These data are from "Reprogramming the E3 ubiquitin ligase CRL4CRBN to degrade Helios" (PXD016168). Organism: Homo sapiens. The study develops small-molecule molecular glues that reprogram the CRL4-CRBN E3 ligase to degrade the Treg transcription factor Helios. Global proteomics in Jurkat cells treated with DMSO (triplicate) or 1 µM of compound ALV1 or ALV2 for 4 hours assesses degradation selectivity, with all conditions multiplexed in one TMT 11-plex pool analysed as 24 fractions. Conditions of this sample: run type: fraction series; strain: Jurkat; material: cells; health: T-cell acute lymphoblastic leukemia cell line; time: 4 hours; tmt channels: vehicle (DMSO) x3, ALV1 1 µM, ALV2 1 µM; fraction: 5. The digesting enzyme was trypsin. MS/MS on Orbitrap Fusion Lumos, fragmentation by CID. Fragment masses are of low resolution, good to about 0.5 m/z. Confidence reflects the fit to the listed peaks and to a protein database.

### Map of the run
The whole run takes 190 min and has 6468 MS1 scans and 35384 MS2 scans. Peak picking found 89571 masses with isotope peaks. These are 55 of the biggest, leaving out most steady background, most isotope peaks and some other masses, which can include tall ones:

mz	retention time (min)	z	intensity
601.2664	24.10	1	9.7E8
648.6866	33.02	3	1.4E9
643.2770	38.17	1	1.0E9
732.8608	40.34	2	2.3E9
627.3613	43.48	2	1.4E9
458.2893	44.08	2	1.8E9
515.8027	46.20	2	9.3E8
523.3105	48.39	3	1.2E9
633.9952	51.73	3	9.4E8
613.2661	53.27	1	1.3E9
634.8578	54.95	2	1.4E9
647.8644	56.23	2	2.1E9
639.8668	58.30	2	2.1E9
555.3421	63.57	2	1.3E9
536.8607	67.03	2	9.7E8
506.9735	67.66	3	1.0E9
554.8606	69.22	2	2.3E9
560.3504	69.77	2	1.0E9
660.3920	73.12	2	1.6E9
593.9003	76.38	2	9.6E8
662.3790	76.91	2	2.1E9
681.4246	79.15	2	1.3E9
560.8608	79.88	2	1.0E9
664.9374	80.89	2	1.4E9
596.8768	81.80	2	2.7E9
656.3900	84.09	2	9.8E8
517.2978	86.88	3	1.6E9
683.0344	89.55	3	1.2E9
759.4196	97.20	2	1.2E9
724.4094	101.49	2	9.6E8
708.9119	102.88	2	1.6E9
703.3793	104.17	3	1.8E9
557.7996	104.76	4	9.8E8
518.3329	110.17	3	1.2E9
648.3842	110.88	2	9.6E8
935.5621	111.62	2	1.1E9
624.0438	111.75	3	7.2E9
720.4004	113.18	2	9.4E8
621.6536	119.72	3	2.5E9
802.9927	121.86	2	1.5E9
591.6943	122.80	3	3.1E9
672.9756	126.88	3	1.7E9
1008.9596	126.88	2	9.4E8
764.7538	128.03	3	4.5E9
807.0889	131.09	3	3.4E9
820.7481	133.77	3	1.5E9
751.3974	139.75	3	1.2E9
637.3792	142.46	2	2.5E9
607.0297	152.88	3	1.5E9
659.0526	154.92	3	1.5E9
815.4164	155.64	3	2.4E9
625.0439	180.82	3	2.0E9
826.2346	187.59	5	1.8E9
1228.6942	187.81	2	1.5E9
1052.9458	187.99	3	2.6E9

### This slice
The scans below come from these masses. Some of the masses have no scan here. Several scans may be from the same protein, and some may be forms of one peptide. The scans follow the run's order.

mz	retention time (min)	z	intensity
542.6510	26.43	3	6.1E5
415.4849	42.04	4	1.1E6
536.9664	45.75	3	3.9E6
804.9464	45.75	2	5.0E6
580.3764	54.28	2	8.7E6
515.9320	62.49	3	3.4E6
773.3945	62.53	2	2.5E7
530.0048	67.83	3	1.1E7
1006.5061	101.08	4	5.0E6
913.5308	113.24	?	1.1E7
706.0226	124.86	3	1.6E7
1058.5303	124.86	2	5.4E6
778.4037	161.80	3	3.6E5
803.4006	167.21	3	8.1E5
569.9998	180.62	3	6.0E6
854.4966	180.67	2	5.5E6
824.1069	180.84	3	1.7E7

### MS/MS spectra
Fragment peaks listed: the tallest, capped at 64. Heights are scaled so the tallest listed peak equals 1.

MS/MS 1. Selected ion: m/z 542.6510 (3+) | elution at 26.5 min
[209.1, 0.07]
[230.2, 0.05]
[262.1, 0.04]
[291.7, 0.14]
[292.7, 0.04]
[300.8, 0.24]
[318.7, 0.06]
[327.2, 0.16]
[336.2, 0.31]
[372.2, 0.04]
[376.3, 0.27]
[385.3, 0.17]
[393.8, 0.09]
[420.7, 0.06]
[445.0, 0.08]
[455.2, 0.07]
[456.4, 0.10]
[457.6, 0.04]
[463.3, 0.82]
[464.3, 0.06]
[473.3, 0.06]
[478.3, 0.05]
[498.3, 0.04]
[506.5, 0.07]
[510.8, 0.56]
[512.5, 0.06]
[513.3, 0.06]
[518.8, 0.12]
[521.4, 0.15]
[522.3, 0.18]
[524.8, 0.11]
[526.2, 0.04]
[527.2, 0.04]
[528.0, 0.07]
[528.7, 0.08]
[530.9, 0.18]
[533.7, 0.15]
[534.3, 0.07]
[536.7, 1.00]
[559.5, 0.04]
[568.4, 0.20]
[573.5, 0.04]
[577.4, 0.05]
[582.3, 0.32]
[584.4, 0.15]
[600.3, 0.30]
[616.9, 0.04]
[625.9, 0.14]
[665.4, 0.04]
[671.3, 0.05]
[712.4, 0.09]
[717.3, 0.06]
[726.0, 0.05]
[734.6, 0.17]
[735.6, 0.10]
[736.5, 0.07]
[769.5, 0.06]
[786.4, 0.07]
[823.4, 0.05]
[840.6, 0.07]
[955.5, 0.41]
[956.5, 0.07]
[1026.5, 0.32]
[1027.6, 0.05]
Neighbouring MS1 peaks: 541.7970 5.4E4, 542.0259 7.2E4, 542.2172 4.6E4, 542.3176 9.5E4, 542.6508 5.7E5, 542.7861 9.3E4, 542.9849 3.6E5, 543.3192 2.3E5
Best hit: (+229.16)-LIQQGADAHSK(+229.16), confident
Source protein: Hamartin (TSC1, Q92574)
Peaks accounted for: y3++ (300.8) | y4++ (336.2) | y1 (376.3) | y5++ (393.8) | b2 (456.4) | y2 (463.3) | y2 13C (464.3) | b7++ (478.3) | y8++ (522.3) | precursor-H2O+++ (536.7) | b9++ (582.3) | b3 (584.4) | y3 (600.3) | b10++ (625.9) | y4 (671.3) | b4 (712.4) | b5 (769.5) | y5 (786.4) | b6 (840.6) | b7 (955.5) | b7 13C (956.5) | b8 (1026.5) | b8 13C (1027.6)

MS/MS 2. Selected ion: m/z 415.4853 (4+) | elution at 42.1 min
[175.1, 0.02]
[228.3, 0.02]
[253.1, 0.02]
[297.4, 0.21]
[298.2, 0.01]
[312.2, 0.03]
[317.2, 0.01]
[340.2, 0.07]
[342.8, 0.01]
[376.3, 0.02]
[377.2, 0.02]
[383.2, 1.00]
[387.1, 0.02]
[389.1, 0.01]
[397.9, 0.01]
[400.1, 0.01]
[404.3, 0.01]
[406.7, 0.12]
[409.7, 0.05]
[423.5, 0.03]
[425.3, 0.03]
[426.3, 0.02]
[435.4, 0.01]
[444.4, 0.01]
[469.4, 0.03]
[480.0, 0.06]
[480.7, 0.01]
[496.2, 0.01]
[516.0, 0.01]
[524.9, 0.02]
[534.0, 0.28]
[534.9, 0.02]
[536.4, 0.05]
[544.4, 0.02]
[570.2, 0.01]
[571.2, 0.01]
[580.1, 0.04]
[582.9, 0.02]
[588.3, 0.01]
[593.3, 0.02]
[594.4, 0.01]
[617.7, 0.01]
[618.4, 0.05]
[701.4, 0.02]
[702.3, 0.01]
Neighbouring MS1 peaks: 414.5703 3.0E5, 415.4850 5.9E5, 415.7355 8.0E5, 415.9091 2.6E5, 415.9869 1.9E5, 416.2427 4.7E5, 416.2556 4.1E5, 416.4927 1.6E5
Best hit: (+229.16)-SPSSLLHDPALHR, confident
Source protein: DNA polymerase epsilon catalytic subunit A (POLE, Q07864)
Peaks accounted for: y5++ (297.4) | y2 (312.2) | y3 (425.3) | y8++ (480.0) | b8-H2O++ (524.9) | b8++ (534.0) | y9++ (536.4)

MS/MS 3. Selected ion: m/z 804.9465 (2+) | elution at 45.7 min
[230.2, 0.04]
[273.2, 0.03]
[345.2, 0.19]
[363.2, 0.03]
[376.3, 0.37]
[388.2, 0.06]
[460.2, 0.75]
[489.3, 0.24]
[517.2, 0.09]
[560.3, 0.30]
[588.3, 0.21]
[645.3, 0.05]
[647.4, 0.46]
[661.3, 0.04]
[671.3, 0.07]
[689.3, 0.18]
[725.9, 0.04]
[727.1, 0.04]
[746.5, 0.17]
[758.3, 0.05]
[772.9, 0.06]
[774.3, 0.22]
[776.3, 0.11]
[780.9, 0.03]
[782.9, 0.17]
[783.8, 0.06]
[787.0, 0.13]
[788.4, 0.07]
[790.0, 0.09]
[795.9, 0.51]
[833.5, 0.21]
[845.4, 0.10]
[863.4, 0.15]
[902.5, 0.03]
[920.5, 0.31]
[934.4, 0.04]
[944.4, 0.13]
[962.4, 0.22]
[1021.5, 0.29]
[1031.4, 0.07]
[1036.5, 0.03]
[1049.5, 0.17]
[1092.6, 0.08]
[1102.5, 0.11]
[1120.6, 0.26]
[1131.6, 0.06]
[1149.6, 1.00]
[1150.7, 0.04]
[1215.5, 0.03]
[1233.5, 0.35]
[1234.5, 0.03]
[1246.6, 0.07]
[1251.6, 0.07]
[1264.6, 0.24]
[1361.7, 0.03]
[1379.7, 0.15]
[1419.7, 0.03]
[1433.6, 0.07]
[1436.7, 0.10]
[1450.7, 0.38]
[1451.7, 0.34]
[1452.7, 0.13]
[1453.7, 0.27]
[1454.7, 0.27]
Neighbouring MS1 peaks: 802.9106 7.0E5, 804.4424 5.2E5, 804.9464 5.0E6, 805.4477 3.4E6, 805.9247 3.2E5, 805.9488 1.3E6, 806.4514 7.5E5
Best hit: (+229.16)-DDGATSSVSALK(+229.16), confident
Source protein: DNA polymerase epsilon catalytic subunit A (POLE, Q07864)
Peaks accounted for: b1 (345.2) | y1 (376.3) | b2 (460.2) | y2 (489.3) | b3 (517.2) | y3 (560.3) | b4 (588.3) | y4 (647.4) | a5 (661.3) | b5-H2O (671.3) | b5 (689.3) | y5 (746.5) | b6-H2O (758.3) | b6 (776.3) | precursor-H2O++ (795.9) | y6 (833.5) | b7-H2O (845.4) | b7 (863.4) | y7-H2O (902.5) | y7 (920.5) | a8 (934.4) | b8-H2O (944.4) | b8 (962.4) | y8 (1021.5) | b9-H2O (1031.4) | b9 (1049.5) | y9 (1092.6) | b10-H2O (1102.5) | b10 (1120.6) | y10-H2O (1131.6) | y10 (1149.6) | y10 13C (1150.7) | b11-H2O (1215.5) | b11 (1233.5) | b11 13C (1234.5) | y11-H2O (1246.6) | y11 (1264.6)

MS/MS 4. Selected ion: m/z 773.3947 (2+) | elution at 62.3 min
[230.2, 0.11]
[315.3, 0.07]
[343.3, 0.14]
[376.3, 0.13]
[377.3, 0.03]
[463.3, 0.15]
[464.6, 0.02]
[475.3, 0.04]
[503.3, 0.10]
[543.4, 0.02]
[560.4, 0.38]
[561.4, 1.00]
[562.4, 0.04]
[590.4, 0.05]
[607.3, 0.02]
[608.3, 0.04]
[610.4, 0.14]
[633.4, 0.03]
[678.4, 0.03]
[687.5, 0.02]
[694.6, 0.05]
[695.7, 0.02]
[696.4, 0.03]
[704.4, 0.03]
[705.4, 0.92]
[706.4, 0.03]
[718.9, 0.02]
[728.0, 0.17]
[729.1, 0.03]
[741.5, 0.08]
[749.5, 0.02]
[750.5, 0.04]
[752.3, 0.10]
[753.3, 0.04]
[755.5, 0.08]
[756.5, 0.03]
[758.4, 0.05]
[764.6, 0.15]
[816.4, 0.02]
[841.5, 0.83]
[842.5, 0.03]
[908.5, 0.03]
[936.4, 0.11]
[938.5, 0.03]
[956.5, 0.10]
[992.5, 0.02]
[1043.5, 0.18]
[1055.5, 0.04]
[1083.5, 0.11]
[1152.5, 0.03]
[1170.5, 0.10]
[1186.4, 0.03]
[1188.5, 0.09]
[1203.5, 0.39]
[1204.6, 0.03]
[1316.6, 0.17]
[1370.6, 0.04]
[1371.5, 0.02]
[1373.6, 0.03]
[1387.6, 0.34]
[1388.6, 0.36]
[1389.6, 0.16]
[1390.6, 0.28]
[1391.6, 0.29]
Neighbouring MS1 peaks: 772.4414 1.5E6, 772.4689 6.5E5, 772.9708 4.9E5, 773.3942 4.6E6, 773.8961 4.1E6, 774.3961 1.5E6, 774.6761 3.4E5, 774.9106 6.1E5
Best hit: (+229.16)-LC(+57.02)SDAC(+57.02)FSK(+229.16), confident
Source protein: Zinc finger MYM-type protein 4 (ZMYM4, Q5VZL5) (or a close relative)
Peaks accounted for: a1 (315.3) | b1 (343.3) | y1 (376.3) | y1 13C (377.3) | y2 (463.3) | a2 (475.3) | b2 (503.3) | b3 (590.4) | y3 (610.4) | b4-H2O (687.5) | b4 (705.4) | b4 13C (706.4) | b5-H2O (758.4) | precursor-H2O++ (764.6) | y5 (841.5) | y5 13C (842.5) | a6 (908.5) | b6 (936.4) | y6-H2O (938.5) | y6 (956.5) | y7 (1043.5) | a7 (1055.5) | b7 (1083.5) | b8-H2O (1152.5) | b8 (1170.5) | y8-NH3 (1186.4) | y8 (1203.5) | y8 13C (1204.6)

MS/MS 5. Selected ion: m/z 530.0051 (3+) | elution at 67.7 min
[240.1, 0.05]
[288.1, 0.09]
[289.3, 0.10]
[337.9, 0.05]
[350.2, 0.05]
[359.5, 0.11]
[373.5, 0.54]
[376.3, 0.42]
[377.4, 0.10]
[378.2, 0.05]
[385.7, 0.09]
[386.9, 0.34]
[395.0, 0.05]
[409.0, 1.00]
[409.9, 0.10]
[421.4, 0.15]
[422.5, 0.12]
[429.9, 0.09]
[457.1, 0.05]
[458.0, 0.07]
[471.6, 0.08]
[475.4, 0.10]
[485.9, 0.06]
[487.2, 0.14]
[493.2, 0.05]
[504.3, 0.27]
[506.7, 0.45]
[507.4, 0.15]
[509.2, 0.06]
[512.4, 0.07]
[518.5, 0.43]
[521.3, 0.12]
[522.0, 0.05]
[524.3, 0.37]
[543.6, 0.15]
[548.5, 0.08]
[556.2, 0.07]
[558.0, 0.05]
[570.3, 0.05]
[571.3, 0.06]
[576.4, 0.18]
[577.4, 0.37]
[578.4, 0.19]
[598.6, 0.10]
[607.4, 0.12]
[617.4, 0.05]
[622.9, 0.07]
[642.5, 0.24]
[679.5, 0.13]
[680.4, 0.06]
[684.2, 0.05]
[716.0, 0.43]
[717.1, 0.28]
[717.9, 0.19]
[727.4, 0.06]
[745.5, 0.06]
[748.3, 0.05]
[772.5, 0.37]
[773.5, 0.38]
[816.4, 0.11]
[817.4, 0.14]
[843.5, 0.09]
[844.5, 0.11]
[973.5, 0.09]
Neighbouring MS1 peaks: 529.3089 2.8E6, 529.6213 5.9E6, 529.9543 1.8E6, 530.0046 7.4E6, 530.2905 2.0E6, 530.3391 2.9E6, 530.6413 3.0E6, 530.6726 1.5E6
Best hit: (+229.16)-LPHPAAPVTVK(+229.16), confident
Source protein: DNA polymerase epsilon catalytic subunit A (POLE, Q07864)
Peaks accounted for: b4++ (337.9) | b5++ (373.5) | y1 (376.3) | y1 13C (377.4) | y5++ (386.9) | b6++ (409.0) | y2 (475.4) | y8++ or b8++ (506.7) | precursor-H2O+++ (524.3) | y3 (576.4) | b3 (577.4) | b5 (745.5) | y5 (772.5) | b6 (816.4) | y6 (843.5)

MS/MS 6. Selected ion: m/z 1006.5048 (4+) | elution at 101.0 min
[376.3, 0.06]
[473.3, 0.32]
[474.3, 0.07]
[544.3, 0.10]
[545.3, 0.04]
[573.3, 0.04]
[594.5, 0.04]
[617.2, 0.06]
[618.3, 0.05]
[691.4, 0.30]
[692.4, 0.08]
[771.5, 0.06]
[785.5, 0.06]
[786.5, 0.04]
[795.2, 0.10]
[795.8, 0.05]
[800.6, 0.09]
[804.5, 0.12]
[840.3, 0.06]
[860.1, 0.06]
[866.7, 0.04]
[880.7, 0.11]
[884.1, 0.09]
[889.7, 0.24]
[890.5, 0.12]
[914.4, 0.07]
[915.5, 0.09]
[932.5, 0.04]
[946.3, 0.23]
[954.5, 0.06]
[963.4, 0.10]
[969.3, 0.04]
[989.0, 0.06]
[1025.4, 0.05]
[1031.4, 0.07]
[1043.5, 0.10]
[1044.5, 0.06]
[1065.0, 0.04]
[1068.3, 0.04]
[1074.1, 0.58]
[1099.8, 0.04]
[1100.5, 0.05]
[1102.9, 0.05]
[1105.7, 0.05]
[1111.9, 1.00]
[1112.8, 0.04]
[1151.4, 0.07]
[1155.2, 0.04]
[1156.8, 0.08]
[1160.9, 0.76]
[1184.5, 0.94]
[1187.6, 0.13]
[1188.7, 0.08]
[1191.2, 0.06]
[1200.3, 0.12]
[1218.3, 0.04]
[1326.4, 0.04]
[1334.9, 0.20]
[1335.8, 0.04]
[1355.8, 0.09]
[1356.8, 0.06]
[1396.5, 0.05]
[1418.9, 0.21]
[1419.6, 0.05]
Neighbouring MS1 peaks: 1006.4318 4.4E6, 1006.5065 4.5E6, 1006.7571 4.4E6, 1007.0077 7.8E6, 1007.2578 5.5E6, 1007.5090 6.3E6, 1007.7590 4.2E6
Best hit: (+229.16)-VEDATEREEEGDEGGQTHLSPTAPAPSAQLFAPK(+229.16), probable
Source protein: Myotubularin-related protein 5 (SBF1, O95248)
Peaks accounted for: y1 (376.3) | y2 (473.3) | y2 13C (474.3) | y3 (544.3) | b3 (573.3) | y9++ (594.5) | y4 (691.4) | y4 13C (692.4) | b12++ (795.2) | b20+++ (800.6) | y5 (804.5) | y6-NH3 (915.5) | y6 (932.5) | b25+++ (946.3) | b29+++ (1074.1) | b30+++ (1111.9) | b19++ (1156.8) | b31+++ (1160.9) | b32+++ (1184.5) | y9 (1187.6) | y9 13C (1188.7) | b20++ (1200.3) | b23++ (1334.9) | y11 (1355.8) | y11 13C (1356.8) | b25++ (1418.9)

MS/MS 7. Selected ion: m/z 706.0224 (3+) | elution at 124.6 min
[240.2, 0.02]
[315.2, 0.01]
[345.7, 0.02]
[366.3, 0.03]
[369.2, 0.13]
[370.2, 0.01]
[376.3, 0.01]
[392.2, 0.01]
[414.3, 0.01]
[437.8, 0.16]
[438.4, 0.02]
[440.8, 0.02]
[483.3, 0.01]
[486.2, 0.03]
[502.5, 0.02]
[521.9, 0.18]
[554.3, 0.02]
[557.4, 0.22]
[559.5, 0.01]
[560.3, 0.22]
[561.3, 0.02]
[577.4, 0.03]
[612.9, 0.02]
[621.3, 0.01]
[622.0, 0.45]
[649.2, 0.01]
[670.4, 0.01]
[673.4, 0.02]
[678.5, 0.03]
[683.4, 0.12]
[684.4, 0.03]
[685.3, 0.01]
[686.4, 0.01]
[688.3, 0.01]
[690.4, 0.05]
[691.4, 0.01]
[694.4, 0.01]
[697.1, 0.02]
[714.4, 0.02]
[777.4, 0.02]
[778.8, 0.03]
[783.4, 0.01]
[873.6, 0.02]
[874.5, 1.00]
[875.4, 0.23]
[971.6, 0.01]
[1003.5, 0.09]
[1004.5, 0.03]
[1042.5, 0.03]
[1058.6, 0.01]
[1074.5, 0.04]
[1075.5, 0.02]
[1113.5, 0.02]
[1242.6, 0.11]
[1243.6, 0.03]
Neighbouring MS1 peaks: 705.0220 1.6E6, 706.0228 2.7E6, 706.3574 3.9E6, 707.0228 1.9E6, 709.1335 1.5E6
Best hit: (+229.16)-AC(+57.02)VPGC(+57.02)PAAEPSPASFLR, confident
Source protein: Myotubularin-related protein 5 (SBF1, O95248)
Peaks accounted for: y8++ or b6++ (437.8) | b7++ (486.2) | y9++ (502.5) | b8++ (521.9) | b9++ (557.4) | b3 (560.3) | b3 13C (561.3) | y12++ or b10++ (622.0) | y6-NH3 (673.4) | y6 (690.4) | y6 13C (691.4) | b5 (714.4) | y15++ (778.8) | y8 (874.5) | y8 13C (875.4) | y9 (1003.5) | y9 13C (1004.5) | b8 (1042.5) | y10 (1074.5) | y10 13C (1075.5) | b9 (1113.5) | b10 or y12 (1242.6)

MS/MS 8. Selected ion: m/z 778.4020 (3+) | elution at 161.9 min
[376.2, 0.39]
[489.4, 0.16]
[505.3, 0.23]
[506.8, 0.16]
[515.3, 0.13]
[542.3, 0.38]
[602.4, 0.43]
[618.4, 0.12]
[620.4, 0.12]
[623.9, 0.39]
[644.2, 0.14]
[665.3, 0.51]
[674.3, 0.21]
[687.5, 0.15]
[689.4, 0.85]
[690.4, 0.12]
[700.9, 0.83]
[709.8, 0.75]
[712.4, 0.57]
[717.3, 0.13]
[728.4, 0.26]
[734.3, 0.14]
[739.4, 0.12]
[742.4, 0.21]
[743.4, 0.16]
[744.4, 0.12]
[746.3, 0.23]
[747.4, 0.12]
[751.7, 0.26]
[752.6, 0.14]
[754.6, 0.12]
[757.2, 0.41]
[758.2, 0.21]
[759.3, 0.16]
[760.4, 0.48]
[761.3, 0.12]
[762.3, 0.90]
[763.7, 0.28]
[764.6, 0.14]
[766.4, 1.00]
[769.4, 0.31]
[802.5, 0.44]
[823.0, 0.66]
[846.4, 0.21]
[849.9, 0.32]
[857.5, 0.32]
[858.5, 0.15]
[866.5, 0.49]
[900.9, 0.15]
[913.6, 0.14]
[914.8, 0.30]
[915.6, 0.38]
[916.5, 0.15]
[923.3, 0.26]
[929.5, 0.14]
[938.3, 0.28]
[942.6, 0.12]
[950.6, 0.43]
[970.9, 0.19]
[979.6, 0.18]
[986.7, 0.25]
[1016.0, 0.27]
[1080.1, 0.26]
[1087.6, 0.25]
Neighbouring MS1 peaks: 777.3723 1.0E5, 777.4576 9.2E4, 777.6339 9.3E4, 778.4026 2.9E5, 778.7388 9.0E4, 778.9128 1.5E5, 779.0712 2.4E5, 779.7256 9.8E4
Best hit: (+229.16)-EQDHASDAYTALLSSVLQR, confident
Source protein: DNA polymerase epsilon catalytic subunit A (POLE, Q07864)
Peaks accounted for: b7++ (506.8) | y4 (515.3) | b8++ (542.3) | y5 (602.4) | b9++ (623.9) | b10++ (674.3) | y6 (689.4) | y6 13C (690.4) | b11++ (709.8) | b4 (739.4) | y14++ (762.3) | b12++ (766.4) | y7 (802.5) | b13++ (823.0) | y16++ or b14++ (866.5) | b15-H2O++ (900.9) | y8 (915.6) | y8 13C (916.5) | y9 (986.7) | b17++ (1016.0) | b18++ (1080.1) | y10 (1087.6)

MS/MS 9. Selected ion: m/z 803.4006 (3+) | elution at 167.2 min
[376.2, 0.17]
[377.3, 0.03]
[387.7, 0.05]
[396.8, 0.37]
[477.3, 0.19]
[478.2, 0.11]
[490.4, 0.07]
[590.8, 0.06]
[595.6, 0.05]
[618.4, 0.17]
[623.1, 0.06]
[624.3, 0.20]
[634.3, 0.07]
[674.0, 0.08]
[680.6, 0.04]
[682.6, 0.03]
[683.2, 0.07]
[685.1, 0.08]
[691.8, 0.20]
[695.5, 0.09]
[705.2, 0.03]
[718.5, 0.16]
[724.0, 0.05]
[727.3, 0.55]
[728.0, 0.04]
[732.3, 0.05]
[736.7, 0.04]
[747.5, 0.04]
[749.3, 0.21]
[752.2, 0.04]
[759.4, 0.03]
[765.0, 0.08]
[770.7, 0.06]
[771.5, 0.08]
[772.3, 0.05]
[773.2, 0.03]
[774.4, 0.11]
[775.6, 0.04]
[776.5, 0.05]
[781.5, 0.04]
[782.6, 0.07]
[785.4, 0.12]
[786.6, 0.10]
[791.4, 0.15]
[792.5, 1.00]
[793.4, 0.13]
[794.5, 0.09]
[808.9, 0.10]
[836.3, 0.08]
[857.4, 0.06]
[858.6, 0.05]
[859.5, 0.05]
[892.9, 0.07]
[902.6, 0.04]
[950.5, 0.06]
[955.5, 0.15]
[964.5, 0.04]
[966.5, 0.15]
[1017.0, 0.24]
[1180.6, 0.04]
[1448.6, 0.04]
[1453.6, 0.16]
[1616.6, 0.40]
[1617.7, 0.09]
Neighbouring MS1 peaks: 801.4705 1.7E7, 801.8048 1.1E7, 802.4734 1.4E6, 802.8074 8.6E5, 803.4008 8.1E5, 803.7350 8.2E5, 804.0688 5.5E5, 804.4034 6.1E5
Best hit: (+229.16)-FLQMSNDDSDAYPAFTK(+229.16), confident
Source protein: 2-oxoglutarate dehydrogenase-like, mitochondrial (OGDHL, Q9ULD0)
Peaks accounted for: y1 (376.2) | y5++ (396.8) | y2 (477.3) | b2 (490.4) | b8++ (590.8) | b3 (618.4) | y3 (624.3) | b9++ (634.3) | b10++ (691.8) | y4 (695.5) | b11-H2O++ (718.5) | b11++ (727.3) | b4-NH3 (732.3) | b4 (749.3) | y5-H2O (774.4) | y5-H2O 13C (775.6) | y5 (792.5) | y5 13C (793.4) | b12++ (808.9) | b5 (836.3) | b13++ (857.4) | b14++ (892.9) | b6 (950.5) | y6 (955.5) | b15++ (966.5) | b16++ or y16++ (1017.0) | b8 (1180.6) | b11 (1453.6) | b12 (1616.6) | b12 13C (1617.7)

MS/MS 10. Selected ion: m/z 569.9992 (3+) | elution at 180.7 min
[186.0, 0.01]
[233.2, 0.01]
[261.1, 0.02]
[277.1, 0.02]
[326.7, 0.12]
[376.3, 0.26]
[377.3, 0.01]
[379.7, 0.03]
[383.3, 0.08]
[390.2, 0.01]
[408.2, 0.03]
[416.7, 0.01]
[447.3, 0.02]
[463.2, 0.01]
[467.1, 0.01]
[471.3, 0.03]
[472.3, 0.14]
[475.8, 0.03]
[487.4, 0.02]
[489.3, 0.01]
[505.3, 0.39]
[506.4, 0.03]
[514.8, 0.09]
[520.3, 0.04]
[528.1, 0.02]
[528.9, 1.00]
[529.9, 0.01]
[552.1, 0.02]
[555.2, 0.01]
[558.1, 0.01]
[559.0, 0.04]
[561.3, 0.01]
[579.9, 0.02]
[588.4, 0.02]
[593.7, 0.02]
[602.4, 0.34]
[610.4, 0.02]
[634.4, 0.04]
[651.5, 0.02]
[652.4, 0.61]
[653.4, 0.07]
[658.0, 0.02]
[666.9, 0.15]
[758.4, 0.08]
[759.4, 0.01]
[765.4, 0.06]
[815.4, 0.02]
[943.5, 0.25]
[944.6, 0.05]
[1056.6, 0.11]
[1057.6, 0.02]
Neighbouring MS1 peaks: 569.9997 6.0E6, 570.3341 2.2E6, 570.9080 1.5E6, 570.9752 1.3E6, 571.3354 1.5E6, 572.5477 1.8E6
Best hit: (+229.16)-LQTWGQIFEK(+229.16), confident
Source protein: KICSTOR subunit 2 (KICS2, Q96MD2)
Peaks accounted for: y3++ (326.7) | y1 (376.3) | y1 13C (377.3) | b4++ (379.7) | y4++ (383.3) | b5++ (408.2) | y5++ (447.3) | b2 (471.3) | b6++ (472.3) | y6++ (475.8) | y2 (505.3) | y2 13C (506.4) | b7++ (528.9) | b8++ (602.4) | y3-H2O (634.4) | y3 (652.4) | y3 13C (653.4) | b9++ (666.9) | b4 (758.4) | b4 13C (759.4) | y4 (765.4) | b5 (815.4) | b6 (943.5) | b6 13C (944.6) | b7 (1056.6) | b7 13C (1057.6)

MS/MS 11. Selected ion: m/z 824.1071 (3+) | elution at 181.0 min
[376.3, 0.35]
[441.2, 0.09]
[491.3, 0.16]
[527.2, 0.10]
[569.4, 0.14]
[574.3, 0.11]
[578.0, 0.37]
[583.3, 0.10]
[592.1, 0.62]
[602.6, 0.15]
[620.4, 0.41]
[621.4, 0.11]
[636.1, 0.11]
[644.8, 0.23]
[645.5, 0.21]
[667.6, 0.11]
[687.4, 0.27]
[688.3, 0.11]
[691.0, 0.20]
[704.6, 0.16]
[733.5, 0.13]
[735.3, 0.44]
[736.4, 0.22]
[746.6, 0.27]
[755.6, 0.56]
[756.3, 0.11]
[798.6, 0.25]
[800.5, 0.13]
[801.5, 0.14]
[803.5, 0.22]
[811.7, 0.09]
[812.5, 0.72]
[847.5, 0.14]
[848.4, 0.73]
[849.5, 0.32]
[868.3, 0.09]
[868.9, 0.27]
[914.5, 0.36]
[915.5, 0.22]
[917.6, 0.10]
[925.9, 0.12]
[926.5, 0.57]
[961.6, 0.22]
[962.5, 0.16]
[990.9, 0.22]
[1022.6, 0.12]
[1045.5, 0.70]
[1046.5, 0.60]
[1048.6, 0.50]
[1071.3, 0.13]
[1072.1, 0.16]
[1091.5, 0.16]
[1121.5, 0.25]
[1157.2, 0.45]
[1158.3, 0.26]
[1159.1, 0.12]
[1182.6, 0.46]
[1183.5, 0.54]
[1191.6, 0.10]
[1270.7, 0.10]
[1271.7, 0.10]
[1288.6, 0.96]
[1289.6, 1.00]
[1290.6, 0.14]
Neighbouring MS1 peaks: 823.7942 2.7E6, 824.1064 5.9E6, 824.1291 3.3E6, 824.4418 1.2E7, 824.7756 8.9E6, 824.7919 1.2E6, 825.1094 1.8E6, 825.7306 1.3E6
Best hit: (+229.16)-TGWLINMHPTEILDEDK(+229.16), confident
Source protein: DNA polymerase epsilon catalytic subunit A (POLE, Q07864)
Peaks accounted for: y1 (376.3) | y2 (491.3) | b3 (574.3) | b8++ (592.1) | y3 (620.4) | y3 13C (621.4) | y9++ (644.8) | b4 (687.4) | b4 13C (688.3) | b10++ (691.0) | y4 (735.3) | y4 13C (736.4) | b11++ (755.6) | b5 (800.5) | y5 (848.4) | y5 13C (849.5) | b13++ (868.9) | b6 (914.5) | b6 13C (915.5) | b14++ (925.9) | y6 (961.6) | y6 13C (962.5) | b15++ (990.9) | b7 (1045.5) | b8 (1182.6) | y8 (1191.6) | y9-H2O (1270.7) | y9-H2O 13C (1271.7) | y9 (1288.6)

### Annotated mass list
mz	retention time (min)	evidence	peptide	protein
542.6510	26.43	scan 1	(+229.16)-LIQQGADAHSK(+229.16)	TSC1
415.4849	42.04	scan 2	(+229.16)-SPSSLLHDPALHR	POLE
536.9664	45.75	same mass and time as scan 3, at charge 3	(+229.16)-DDGATSSVSALK(+229.16)	POLE
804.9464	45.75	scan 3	(+229.16)-DDGATSSVSALK(+229.16)	POLE
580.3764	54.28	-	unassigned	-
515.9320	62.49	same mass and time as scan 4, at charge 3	(+229.16)-LC(+57.02)SDAC(+57.02)FSK(+229.16)	ZMYM4 (or a close relative)
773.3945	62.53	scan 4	(+229.16)-LC(+57.02)SDAC(+57.02)FSK(+229.16)	ZMYM4 (or a close relative)
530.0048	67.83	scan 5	(+229.16)-LPHPAAPVTVK(+229.16)	POLE
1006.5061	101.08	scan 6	(+229.16)-VEDATEREEEGDEGGQTHLSPTAPAPSAQLFAPK(+229.16)	SBF1
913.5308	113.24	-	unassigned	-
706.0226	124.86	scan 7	(+229.16)-AC(+57.02)VPGC(+57.02)PAAEPSPASFLR	SBF1
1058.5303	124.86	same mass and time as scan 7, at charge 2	(+229.16)-AC(+57.02)VPGC(+57.02)PAAEPSPASFLR	SBF1
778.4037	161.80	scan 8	(+229.16)-EQDHASDAYTALLSSVLQR	POLE
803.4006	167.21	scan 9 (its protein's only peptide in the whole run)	(+229.16)-FLQMSNDDSDAYPAFTK(+229.16)	OGDHL (rests on one peptide)
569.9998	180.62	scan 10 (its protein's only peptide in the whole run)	(+229.16)-LQTWGQIFEK(+229.16)	KICS2 (rests on one peptide)
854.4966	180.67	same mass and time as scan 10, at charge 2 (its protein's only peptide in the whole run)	(+229.16)-LQTWGQIFEK(+229.16)	KICS2 (rests on one peptide)
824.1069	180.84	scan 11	(+229.16)-TGWLINMHPTEILDEDK(+229.16)	POLE

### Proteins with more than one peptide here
- Scans 2, 3, 5, 8 and 11: 5 peptides of DNA polymerase epsilon catalytic subunit A (POLE, Q07864). These scans cover residues 22-33, 60-76, 179-197, 1220-1230 and 1827-1839 of its 2286 residues.
- Scans 6 and 7: 2 peptides of Myotubularin-related protein 5 (SBF1, O95248). These scans cover residues 99-132 and 1370-1387 of its 1868 residues.